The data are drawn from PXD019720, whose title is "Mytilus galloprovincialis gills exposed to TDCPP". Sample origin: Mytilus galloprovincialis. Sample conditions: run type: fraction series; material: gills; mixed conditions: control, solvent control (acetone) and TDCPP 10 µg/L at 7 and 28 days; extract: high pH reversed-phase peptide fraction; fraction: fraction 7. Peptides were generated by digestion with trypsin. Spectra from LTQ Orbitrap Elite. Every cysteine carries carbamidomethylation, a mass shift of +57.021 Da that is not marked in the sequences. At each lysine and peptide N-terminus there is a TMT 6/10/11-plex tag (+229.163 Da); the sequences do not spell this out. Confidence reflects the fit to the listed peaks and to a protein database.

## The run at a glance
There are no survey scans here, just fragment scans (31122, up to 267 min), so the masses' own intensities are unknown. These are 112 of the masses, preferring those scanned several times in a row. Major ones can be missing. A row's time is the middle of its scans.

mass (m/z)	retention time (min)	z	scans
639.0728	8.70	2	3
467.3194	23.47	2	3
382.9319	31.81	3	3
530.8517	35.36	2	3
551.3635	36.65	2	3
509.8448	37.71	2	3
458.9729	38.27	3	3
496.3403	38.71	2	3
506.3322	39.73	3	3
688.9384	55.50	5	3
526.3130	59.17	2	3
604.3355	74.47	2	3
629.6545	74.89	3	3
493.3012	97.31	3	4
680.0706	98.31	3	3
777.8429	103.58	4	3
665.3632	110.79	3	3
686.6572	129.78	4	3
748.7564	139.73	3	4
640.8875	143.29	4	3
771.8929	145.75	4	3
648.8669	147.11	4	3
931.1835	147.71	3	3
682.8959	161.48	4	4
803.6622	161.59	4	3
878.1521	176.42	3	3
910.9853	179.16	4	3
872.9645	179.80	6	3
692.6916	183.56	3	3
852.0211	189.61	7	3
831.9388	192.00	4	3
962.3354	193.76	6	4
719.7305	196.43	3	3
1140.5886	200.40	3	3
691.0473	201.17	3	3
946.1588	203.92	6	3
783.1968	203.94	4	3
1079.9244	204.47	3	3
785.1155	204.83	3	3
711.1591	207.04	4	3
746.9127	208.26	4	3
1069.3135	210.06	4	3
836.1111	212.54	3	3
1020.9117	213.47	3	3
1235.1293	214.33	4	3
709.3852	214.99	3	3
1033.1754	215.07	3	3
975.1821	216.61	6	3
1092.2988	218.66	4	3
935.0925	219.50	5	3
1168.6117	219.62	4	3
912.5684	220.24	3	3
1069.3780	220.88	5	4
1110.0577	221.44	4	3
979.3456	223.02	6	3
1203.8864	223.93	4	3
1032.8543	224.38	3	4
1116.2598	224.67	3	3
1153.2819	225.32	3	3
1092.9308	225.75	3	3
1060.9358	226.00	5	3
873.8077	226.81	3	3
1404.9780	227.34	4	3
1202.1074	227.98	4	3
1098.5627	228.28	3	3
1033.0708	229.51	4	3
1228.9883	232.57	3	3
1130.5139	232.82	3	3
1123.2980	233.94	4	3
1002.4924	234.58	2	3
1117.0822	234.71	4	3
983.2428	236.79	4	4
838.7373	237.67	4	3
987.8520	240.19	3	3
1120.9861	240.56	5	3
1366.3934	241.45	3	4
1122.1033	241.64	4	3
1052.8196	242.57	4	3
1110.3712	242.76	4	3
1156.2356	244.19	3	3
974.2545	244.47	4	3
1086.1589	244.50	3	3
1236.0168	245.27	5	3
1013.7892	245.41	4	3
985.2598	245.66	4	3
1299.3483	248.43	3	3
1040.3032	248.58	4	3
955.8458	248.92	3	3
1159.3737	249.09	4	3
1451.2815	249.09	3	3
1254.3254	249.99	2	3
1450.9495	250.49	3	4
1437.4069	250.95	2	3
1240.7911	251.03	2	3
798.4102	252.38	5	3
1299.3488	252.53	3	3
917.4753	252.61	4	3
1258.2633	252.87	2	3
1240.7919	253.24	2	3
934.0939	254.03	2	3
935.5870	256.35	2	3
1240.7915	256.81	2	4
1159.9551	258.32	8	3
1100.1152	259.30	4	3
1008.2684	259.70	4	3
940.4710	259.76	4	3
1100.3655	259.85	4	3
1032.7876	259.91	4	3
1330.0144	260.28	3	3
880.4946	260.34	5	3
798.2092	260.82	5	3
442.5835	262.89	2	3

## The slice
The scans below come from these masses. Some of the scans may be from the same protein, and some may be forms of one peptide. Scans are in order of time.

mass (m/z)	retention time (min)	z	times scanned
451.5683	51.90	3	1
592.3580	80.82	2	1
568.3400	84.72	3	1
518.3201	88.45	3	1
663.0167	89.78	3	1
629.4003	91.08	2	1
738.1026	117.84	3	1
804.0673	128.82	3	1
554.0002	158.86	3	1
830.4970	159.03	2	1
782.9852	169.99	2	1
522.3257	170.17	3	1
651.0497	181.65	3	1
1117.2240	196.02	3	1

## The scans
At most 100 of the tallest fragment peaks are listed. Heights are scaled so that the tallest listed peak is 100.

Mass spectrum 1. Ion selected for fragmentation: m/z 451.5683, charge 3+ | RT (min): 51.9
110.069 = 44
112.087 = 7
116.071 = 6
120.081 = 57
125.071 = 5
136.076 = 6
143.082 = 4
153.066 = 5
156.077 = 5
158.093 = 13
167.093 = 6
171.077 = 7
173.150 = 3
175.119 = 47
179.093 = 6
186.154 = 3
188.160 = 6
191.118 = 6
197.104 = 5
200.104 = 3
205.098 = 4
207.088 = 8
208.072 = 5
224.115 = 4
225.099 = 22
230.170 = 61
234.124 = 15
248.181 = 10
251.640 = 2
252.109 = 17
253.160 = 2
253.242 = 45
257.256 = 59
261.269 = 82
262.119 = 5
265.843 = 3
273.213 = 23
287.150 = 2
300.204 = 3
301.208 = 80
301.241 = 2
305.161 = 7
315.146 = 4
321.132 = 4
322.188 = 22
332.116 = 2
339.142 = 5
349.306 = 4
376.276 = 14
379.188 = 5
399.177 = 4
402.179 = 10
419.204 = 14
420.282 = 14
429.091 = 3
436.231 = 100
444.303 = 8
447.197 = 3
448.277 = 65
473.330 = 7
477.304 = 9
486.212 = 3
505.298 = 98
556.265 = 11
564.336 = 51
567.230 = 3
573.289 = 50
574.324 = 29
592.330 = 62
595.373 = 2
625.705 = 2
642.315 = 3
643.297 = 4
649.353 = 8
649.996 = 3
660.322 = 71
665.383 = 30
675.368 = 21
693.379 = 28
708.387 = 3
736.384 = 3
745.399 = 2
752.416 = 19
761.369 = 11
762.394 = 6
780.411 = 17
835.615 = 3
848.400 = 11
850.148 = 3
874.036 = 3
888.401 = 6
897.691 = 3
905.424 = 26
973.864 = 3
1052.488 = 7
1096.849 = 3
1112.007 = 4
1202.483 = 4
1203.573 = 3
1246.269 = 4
Labelled peaks:
110.069: immonium H
112.087: immonium R-NH3
120.081: immonium F
158.093: y1-NH3
175.119: y1
197.104: int SH-CO
205.098: int FG
207.088: int SH-H2O
224.115: int HN-CO
225.099: int SH
230.170: whole tag
234.124: int NF-CO
252.109: int HN
262.119: int NF
273.213: a1
287.150: y4^2+
301.208: b1
305.161: y2-NH3
321.132: int SHN-H2O
322.188: y2
339.142: int SHN
399.177: int HNF
419.204: y3-NH3
420.282: a2
436.231: y3
448.277: b2
477.304: a3
486.212: int SHNF
505.298: b3
556.265: y4-NH3
564.336: a4
573.289: y4
574.324: b4-H2O
592.330: b4
642.315: y5-H2O
643.297: y5-NH3
660.322: y5
665.383: a5
675.368: b5-H2O
693.379: b5
752.416: a6
761.369: y6
762.394: b6-H2O
780.411: b6
848.400: y7
888.401: y8-NH3
905.424: y8
1052.488: y9
Peptide: AFGSTSHNFR
Assignment confidence: 99%
Source protein: RNA helicase (MGAL_10B000957, A0A8B6EXN2)

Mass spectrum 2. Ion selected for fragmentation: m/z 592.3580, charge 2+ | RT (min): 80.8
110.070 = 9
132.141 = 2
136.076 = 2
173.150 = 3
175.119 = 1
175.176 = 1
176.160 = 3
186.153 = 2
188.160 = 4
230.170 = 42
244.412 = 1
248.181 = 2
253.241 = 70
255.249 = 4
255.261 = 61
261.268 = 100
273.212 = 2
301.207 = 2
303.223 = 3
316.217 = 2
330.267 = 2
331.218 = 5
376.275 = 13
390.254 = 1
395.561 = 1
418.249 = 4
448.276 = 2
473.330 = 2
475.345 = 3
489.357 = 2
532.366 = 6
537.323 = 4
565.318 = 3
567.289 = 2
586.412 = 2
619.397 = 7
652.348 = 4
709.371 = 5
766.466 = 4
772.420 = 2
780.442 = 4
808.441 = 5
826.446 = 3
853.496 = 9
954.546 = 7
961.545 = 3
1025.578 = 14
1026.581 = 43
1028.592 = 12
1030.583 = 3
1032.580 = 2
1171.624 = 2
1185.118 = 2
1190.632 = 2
Labelled peaks:
230.170: whole tag
303.223: a1
331.218: b1
376.275: y1
390.254: a2
418.249: b2
475.345: y2
532.366: y3
537.323: a3
565.318: b3
619.397: y4
652.348: b4
709.371: b5
766.466: y5
780.442: a6
808.441: b6
853.496: y6
Peptide: TSFSGVK
Assignment confidence: 99%
Source protein: Uncharacterized protein (MGAL_10B035319, A0A8B6H063)

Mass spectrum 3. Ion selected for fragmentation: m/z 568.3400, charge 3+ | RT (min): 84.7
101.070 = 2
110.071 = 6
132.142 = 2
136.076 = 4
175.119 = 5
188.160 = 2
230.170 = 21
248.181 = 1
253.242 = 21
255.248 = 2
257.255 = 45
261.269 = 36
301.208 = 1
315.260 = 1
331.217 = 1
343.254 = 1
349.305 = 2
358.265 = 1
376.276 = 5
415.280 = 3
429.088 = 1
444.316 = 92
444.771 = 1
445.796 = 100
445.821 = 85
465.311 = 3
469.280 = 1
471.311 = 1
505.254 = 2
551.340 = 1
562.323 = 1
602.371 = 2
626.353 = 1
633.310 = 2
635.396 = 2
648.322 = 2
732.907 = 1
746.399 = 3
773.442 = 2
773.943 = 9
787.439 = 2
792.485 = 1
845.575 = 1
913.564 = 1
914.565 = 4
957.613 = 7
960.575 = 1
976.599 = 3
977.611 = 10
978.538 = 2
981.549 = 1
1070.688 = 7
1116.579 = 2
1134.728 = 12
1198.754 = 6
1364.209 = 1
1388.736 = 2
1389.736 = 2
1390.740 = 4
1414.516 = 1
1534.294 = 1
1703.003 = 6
Labelled peaks:
101.070: immonium Q
175.119: y1
230.170: whole tag
415.280: b3^2+
505.254: y4
633.310: y5
635.396: b7^2+
746.399: y6
957.613: b4
1070.688: b5
1116.579: y9
1198.754: b6
1703.003: parent
Peptide: KLEQIQAMQR
Assignment confidence: 90%
Source protein: Uncharacterized protein (AM593_03269, A0A3L5TRV9)

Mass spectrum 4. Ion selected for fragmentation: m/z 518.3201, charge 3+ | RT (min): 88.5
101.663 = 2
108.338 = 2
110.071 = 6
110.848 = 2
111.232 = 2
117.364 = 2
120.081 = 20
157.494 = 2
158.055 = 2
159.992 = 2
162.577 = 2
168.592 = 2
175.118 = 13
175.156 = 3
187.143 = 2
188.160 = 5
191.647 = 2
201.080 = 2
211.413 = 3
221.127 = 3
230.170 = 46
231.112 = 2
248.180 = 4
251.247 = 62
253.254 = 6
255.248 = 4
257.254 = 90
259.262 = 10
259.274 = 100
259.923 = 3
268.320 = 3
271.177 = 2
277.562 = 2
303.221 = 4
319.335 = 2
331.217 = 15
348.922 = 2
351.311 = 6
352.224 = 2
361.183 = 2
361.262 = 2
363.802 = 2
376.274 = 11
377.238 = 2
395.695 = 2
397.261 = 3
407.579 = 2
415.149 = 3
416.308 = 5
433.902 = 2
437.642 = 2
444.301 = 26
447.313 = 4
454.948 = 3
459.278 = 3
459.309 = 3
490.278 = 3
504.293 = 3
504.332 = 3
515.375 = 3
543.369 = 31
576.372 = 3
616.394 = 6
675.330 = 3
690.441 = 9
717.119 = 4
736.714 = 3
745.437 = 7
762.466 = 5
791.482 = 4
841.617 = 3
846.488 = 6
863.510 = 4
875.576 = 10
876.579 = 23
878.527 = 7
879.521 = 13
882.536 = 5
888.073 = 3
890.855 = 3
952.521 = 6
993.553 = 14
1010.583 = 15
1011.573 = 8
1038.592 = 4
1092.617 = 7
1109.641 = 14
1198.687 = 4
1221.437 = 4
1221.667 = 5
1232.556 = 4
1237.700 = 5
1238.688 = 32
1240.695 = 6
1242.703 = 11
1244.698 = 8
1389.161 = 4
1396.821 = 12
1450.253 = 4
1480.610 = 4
Labelled peaks:
120.081: immonium F
175.118: y1
230.170: whole tag
303.221: a1
331.217: b1
416.308: a2
444.301: b2
515.375: a3
543.369: b3
616.394: y3-NH3
690.441: b4
745.437: y4-NH3
762.466: y4
791.482: b5
846.488: y5-NH3
863.510: y5
993.553: y6-NH3
1010.583: y6
1092.617: y7-NH3
1109.641: y7
Peptide: TIVFTETKR
Assignment confidence: 99%
Source protein: RNA helicase (MGAL_10B000957, A0A8B6EXN2)

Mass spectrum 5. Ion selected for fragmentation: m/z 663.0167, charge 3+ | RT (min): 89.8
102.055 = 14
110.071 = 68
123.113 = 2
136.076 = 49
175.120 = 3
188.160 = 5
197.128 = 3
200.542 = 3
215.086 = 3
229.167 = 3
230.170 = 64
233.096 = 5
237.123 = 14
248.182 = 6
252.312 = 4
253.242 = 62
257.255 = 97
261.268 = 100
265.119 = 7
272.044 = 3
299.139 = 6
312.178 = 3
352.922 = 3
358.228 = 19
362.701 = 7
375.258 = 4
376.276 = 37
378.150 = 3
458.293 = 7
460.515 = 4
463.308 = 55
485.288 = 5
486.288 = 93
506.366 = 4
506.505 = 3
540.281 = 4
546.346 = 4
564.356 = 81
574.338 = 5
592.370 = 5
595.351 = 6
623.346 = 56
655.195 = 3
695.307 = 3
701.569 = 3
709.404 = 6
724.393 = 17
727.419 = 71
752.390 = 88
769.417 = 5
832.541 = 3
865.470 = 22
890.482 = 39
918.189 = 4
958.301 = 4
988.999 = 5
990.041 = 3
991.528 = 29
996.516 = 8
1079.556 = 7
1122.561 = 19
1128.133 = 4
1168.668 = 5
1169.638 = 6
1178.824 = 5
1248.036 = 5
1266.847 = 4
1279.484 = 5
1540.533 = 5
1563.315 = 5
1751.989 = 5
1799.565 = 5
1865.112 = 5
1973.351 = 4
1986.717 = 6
Labelled peaks:
102.055: immonium E
110.071: immonium H
136.076: immonium Y
215.086: int MT-H2O
230.170: whole tag
233.096: int MT
237.123: int TY-CO
265.119: int TY
312.178: b3^2+
358.228: b1
376.276: y1
458.293: a2
463.308: y2
486.288: b2
540.281: b7-H2O^2+
546.346: y3-H2O
564.356: y3
595.351: a3
623.346: b3
709.404: y4-H2O
724.393: a4
727.419: y4
752.390: b4
865.470: b5
890.482: y5
991.528: y6
996.516: b6
1079.556: b7-H2O
1122.561: y7
Peptide: QQHEIMTYYTSK
Assignment confidence: 99%
Source protein: RNA helicase (MGAL_10B000957, A0A8B6EXN2)

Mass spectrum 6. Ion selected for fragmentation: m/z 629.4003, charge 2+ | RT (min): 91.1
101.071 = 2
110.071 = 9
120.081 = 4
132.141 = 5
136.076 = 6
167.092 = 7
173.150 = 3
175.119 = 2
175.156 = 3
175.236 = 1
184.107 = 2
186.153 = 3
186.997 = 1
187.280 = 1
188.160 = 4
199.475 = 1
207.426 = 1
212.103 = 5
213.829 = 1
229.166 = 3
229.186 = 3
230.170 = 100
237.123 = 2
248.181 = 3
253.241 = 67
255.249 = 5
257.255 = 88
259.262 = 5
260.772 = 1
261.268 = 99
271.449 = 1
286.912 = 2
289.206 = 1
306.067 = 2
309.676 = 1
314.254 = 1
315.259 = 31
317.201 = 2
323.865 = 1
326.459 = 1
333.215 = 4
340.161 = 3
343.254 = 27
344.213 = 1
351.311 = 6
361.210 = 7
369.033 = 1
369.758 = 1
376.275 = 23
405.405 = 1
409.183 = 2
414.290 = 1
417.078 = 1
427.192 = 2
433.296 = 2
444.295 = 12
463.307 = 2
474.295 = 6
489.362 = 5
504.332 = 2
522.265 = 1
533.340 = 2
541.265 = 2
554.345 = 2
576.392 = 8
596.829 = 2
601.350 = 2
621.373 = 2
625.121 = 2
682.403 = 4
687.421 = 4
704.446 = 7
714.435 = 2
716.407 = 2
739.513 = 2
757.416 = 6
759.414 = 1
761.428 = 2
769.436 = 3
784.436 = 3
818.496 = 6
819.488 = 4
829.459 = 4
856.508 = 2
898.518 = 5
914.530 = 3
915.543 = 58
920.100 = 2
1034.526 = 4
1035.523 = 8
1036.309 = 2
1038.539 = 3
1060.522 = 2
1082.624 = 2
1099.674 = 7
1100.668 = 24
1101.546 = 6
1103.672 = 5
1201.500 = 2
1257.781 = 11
Labelled peaks:
101.071: immonium Q
230.170: whole tag
315.259: a1
340.161: int PNQ
343.254: b1
344.213: y4-NH3^2+
376.275: y1
427.192: int PNQS
489.362: y2
554.345: b3
576.392: y3
682.403: b4
687.421: y4-NH3
704.446: y4
769.436: b5
818.496: y5
898.518: y6-NH3
915.543: y6
Peptide: LPNQSLK
Assignment confidence: 99%
Source protein: Importin subunit alpha (MGAL_10B051708, A0A8B6E1F6)

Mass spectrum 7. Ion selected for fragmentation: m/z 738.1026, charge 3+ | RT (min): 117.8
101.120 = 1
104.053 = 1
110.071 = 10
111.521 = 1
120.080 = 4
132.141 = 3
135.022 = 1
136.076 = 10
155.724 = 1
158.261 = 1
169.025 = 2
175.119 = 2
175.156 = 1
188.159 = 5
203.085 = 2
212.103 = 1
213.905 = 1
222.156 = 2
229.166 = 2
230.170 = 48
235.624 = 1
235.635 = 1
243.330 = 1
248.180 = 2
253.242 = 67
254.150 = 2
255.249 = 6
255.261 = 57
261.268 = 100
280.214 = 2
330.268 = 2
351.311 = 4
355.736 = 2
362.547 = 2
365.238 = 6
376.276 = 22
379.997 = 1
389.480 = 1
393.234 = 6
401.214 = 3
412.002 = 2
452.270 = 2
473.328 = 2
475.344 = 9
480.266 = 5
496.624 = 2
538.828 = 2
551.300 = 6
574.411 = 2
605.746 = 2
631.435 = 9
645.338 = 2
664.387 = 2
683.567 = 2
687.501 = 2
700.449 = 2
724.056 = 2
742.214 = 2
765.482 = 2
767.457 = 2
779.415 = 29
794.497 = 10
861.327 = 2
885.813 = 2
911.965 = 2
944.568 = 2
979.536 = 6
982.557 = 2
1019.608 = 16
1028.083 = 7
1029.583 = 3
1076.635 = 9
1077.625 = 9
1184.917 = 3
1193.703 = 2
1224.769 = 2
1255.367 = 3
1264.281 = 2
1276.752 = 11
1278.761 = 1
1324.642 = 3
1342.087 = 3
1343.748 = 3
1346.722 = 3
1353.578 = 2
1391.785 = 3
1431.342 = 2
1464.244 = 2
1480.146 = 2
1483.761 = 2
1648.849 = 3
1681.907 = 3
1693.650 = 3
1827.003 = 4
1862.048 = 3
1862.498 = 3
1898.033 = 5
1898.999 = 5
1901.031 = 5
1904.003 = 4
Labelled peaks:
136.076: immonium Y
212.103: int GPG
230.170: whole tag
365.238: a1
376.276: y1
393.234: b1
452.270: a2
475.344: y2
480.266: b2
551.300: b3
574.411: y3
631.435: y4
664.387: b4
779.415: b5
794.497: y5
1019.608: y8
1076.635: y9
1193.703: b7
Peptide: YSALDKGPGAYGVVK
Assignment confidence: 99%
Source protein: Dynein axonemal assembly factor 5 TPR repeats domain-containing protein (MGAL_10B021926, A0A8B6HS34)

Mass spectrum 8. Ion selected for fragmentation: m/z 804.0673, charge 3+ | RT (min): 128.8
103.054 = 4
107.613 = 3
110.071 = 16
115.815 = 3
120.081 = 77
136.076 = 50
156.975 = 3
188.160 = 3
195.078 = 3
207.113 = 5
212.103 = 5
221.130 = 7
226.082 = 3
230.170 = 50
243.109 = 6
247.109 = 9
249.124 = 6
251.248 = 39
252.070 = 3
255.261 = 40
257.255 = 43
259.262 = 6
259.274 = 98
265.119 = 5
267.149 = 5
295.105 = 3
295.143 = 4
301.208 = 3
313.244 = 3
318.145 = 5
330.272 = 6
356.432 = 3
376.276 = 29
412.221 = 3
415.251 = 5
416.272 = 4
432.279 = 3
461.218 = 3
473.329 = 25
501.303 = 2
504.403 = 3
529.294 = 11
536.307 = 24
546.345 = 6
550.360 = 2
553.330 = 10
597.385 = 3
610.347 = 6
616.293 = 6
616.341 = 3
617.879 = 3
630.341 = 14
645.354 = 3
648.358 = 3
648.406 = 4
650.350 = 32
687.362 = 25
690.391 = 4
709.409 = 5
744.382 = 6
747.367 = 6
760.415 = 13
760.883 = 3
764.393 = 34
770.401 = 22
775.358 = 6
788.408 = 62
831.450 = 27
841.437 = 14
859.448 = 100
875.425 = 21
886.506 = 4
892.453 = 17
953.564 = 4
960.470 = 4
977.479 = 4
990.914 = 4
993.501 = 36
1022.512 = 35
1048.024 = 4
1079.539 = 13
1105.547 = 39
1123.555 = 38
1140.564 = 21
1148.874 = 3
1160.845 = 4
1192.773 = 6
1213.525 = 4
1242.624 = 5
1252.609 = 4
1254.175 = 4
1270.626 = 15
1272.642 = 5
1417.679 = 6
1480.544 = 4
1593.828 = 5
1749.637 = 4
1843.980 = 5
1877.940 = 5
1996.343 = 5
Labelled peaks:
120.081: immonium F
136.076: immonium Y
221.130: int TF-CO
230.170: whole tag
243.109: int QN
247.109: int YT-H2O
249.124: int TF
265.119: int YT
267.149: int FF-CO
295.143: int FF
301.208: b1
376.276: y1
415.251: b2
501.303: a3
529.294: b3
536.307: y2
630.341: b4
650.350: y3
687.362: b5
747.367: y4-NH3
760.415: a6
764.393: y4
770.401: b6-H2O
788.408: b6
831.450: a7
841.437: b7-H2O
859.448: b7
875.425: y5-NH3
892.453: y5
993.501: y6
1022.512: b8
1105.547: b9-H2O
1123.555: b9
1140.564: y7
1252.609: b10-H2O
1270.626: b10
Peptide: ANNTGTAYTFFTQNNCK
Assignment confidence: 99%
Source protein: RNA helicase (MGAL_10B000957, A0A8B6EXN2)

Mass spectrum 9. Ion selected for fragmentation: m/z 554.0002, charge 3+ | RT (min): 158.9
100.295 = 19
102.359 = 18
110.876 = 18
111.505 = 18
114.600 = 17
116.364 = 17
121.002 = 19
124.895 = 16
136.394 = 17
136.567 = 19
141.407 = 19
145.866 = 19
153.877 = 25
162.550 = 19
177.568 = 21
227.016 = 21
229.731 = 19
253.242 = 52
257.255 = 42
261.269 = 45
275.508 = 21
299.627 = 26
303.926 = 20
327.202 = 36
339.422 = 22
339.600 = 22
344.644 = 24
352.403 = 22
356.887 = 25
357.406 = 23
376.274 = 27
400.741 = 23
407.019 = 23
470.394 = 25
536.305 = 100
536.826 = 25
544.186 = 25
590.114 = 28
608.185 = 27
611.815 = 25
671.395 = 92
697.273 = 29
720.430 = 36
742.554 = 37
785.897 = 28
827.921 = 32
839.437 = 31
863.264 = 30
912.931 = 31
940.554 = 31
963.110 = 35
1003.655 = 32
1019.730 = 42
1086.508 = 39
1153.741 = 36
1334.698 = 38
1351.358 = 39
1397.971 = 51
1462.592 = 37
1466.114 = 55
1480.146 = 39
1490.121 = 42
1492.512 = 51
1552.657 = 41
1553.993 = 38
Labelled peaks:
376.274: y1
536.305: y2
671.395: b5
720.430: y4
940.554: b8
Peptide: IAAGEVLGALCK
Assignment confidence: 90%
Source protein: Dynein axonemal assembly factor 5 TPR repeats domain-containing protein (MGAL_10B021926, A0A8B6HS34)

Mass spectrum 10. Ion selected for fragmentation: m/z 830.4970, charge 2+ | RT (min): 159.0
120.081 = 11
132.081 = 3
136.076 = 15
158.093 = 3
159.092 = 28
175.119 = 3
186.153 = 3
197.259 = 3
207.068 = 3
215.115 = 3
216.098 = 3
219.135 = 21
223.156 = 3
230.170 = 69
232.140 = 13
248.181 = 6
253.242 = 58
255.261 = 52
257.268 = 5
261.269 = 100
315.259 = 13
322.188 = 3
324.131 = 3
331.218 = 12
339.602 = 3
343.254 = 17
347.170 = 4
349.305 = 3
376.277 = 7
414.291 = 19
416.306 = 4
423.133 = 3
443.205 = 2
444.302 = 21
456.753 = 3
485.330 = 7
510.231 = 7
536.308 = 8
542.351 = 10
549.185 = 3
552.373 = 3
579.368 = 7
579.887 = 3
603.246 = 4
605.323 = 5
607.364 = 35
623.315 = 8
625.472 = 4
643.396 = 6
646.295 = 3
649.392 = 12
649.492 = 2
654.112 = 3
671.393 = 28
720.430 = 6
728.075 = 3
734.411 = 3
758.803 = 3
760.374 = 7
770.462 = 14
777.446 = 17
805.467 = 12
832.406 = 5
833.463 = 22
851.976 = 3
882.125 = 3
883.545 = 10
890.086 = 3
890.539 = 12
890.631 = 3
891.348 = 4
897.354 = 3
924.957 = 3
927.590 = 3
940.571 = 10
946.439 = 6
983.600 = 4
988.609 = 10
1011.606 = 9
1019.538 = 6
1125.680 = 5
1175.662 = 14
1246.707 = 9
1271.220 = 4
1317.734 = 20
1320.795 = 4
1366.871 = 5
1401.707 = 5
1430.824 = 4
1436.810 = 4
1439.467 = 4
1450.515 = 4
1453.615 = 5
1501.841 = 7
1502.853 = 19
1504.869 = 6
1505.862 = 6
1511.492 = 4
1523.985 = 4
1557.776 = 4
Same neutral mass as scan 9, at another charge and at about the same time. The peaks in common include that scan's b5, b8, y1, y2 and y4.
Labelled peaks:
230.170: whole tag
315.259: a1
343.254: b1
376.277: y1
414.291: b2
485.330: b3
536.308: y2
542.351: b4
643.396: a5
649.392: y3
671.393: b5
720.430: y4
770.462: b6
777.446: y5
883.545: b7
890.539: y6
940.571: b8
1011.606: b9
1175.662: y9
1246.707: y10
1317.734: y11
Peptide: IAAGEVLGALCK
Assignment confidence: 99%
Source protein: Dynein axonemal assembly factor 5 TPR repeats domain-containing protein (MGAL_10B021926, A0A8B6HS34)

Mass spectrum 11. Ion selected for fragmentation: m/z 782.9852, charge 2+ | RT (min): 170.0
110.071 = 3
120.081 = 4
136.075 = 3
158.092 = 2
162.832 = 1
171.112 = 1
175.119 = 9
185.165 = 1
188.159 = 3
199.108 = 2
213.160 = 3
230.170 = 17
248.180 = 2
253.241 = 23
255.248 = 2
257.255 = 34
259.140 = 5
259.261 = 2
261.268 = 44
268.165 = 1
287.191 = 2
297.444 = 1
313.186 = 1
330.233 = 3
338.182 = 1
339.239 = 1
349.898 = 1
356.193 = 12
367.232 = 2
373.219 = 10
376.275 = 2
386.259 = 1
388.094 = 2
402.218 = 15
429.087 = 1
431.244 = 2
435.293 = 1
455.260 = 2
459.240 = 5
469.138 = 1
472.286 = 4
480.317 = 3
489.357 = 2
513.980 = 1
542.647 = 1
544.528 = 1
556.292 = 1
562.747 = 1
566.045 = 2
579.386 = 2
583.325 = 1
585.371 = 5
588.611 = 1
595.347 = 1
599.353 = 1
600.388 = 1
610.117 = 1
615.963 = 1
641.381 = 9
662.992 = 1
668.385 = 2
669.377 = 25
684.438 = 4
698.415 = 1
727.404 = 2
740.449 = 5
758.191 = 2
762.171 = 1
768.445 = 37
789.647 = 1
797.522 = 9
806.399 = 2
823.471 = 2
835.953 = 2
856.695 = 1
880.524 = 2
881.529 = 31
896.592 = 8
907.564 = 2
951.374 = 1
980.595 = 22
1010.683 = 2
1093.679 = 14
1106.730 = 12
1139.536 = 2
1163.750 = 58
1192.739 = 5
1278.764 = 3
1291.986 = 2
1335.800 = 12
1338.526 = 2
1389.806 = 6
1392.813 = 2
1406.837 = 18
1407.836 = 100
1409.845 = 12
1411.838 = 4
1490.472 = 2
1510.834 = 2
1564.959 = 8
Labelled peaks:
158.092: y1-NH3
171.112: int PT-CO
175.119: y1
185.165: int IV-CO
199.108: int PT
213.160: int IV
230.170: whole tag
259.140: y2-NH3
268.165: int GPI
287.191: b1
356.193: y3-NH3
367.232: int GPIV
373.219: y3
402.218: b2
431.244: a3
455.260: y4-NH3
459.240: b3
472.286: y4
556.292: b4
585.371: y5
641.381: a5
669.377: b5
684.438: y6
740.449: a6
768.445: b6
797.522: y7
881.529: b7
896.592: y8
980.595: b8
1093.679: b9
1106.730: y10
1163.750: y11
1192.739: b10
1564.959: parent
Peptide: GDGPIVLVLVPTR
Assignment confidence: 99%
Source protein: RNA helicase (MGAL_10B000957, A0A8B6EXN2)

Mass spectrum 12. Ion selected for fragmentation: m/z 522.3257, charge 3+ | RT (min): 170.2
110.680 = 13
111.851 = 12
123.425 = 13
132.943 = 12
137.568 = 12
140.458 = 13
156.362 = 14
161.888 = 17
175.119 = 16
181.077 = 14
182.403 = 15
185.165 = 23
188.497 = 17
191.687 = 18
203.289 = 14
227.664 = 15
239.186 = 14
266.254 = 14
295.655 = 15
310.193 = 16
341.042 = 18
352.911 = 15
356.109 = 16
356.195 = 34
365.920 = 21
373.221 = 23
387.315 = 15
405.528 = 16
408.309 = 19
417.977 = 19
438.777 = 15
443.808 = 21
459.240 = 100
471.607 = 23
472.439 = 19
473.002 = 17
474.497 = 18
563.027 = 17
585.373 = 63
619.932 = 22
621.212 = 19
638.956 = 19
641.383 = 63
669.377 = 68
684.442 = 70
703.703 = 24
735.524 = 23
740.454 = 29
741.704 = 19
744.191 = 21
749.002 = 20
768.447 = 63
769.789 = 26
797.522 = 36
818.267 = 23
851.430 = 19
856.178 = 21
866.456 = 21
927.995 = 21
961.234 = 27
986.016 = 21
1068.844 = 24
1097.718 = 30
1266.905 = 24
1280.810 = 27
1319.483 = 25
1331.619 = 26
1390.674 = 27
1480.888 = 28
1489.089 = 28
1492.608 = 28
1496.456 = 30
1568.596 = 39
Same neutral mass as scan 11, in a different charge state and at about the same time. Recurring here: scan 11's b3, b5, b6, y1, y3, y5, y6 and y7.
Labelled peaks:
175.119: y1
356.195: y3-NH3
373.221: y3
459.240: b3
585.373: y5
641.383: a5
669.377: b5
684.442: y6
740.454: a6
768.447: b6
797.522: y7
Peptide: GDGPIVLVLVPTR
Assignment confidence: 99%
Source protein: RNA helicase (MGAL_10B000957, A0A8B6EXN2)

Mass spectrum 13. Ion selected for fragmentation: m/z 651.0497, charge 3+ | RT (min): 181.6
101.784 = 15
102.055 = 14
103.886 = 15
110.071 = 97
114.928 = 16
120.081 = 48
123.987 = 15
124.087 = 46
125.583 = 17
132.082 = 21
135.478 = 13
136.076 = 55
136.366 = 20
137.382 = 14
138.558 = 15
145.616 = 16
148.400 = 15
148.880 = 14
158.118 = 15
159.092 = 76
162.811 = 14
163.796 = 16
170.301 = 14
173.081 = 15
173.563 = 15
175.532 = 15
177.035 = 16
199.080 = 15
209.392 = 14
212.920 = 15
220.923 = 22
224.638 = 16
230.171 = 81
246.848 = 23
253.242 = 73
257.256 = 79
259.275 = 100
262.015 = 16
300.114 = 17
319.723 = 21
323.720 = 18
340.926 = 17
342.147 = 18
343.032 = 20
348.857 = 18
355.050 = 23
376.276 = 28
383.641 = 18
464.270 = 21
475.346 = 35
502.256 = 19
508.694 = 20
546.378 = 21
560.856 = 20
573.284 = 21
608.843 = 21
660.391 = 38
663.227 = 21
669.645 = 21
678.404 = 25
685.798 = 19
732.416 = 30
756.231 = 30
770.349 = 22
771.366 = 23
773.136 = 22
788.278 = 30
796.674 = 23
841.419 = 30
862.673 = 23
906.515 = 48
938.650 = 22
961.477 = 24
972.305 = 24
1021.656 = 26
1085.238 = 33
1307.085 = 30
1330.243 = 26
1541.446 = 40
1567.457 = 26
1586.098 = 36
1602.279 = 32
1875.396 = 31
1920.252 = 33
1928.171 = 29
Labelled peaks:
102.055: immonium E
120.081: immonium F
230.171: whole tag
376.276: y1
464.270: b2
475.346: y2
546.378: y3
660.391: b4-H2O
678.404: b4
906.515: b6
Peptide: SFITVEMPSALAVK
Assignment confidence: 75%
Competing matches: none of these 25%
Source protein: Uncharacterized protein (MGAL_10B047589, A0A8B6HG48), if the peptide is right

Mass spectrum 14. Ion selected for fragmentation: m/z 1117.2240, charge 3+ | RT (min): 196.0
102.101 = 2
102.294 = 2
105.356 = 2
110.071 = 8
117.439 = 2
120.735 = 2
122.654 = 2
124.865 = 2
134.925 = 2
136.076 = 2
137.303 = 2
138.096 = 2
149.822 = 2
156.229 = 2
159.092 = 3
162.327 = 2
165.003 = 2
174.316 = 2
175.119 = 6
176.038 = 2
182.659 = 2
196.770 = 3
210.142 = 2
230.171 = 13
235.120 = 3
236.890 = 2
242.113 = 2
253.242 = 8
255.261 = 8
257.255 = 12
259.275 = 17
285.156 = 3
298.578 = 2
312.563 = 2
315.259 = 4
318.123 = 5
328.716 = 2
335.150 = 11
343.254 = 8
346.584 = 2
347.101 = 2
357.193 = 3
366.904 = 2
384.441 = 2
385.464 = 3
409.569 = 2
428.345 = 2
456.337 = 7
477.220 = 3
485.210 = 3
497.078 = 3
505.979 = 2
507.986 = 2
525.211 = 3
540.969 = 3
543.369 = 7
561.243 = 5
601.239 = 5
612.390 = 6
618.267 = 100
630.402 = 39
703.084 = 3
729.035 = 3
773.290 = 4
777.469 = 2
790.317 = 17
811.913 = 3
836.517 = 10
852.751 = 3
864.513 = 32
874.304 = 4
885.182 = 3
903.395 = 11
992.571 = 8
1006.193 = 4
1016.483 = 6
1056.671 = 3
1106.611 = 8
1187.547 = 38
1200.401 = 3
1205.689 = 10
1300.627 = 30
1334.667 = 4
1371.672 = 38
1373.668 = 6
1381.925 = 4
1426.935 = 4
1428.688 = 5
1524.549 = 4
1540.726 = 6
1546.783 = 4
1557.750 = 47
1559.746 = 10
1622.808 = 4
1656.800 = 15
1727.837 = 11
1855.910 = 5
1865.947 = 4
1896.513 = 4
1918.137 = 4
Labelled peaks:
110.071: immonium H
159.092: immonium W
175.119: y1
230.171: whole tag
235.120: int PH
285.156: int LGN
315.259: a1
318.123: y2-NH3
335.150: y2
343.254: b1
357.193: int AVW
428.345: a2
456.337: b2
477.220: int PHQN
543.369: b3
561.243: y4
601.239: y5-NH3
612.390: b4-H2O
618.267: y5
630.402: b4
773.290: y7-NH3
790.317: y7
811.913: b12^2+
836.517: a6
864.513: b6
903.395: y8
992.571: b7
1016.483: y9
1106.611: b8
1187.547: y11
1205.689: b9
1300.627: y12
1371.672: y13
1540.726: y14-NH3
1557.750: y14
1622.808: b12
1656.800: y15
1727.837: y16
1855.910: y17
Peptide: LLSSPHQNVCEQAVWALGNIIGDGPECR
Assignment confidence: 99%
Source protein: Importin subunit alpha (MGAL_10B051708, A0A8B6E1F6)

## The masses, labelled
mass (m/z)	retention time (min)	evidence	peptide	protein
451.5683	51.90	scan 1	AFGSTSHNFR	RNA helicase (A0A8B6EXN2)
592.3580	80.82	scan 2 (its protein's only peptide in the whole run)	TSFSGVK	Uncharacterized protein (A0A8B6H063) (rests on one peptide)
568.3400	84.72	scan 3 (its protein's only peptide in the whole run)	KLEQIQAMQR	Uncharacterized protein (A0A3L5TRV9) (rests on one peptide)
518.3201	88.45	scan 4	TIVFTETKR	RNA helicase (A0A8B6EXN2)
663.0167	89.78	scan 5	QQHEIMTYYTSK	RNA helicase (A0A8B6EXN2)
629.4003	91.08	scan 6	LPNQSLK	Importin subunit alpha (A0A8B6E1F6)
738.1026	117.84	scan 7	YSALDKGPGAYGVVK	Dynein axonemal assembly factor 5 TPR repeats domain-containing protein (A0A8B6HS34)
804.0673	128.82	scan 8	ANNTGTAYTFFTQNNCK	RNA helicase (A0A8B6EXN2)
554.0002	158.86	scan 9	IAAGEVLGALCK	Dynein axonemal assembly factor 5 TPR repeats domain-containing protein (A0A8B6HS34)
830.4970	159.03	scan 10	IAAGEVLGALCK	Dynein axonemal assembly factor 5 TPR repeats domain-containing protein (A0A8B6HS34)
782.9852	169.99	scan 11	GDGPIVLVLVPTR	RNA helicase (A0A8B6EXN2)
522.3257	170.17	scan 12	GDGPIVLVLVPTR	RNA helicase (A0A8B6EXN2)
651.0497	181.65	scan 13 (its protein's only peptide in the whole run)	SFITVEMPSALAVK (uncertain)	Uncharacterized protein (A0A8B6HG48), if the peptide is right (rests on one peptide)
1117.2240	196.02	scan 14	LLSSPHQNVCEQAVWALGNIIGDGPECR	Importin subunit alpha (A0A8B6E1F6)

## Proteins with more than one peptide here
- Scans 1, 4, 5, 8, 11 and 12: 5 peptides of RNA helicase (MGAL_10B000957, A0A8B6EXN2). These scans cover residues 29-38, 115-126, 211-223, 390-398 and 481-497 of its 731 residues.
- Scans 6 and 14: 2 peptides of Importin subunit alpha (MGAL_10B051708, A0A8B6E1F6). These scans cover residues 67-73 and 164-191 of its 518 residues.
- Scans 7, 9 and 10: 2 peptides of Dynein axonemal assembly factor 5 TPR repeats domain-containing protein (MGAL_10B021926, A0A8B6HS34). These scans cover residues 98-109 and 489-503 of its 677 residues.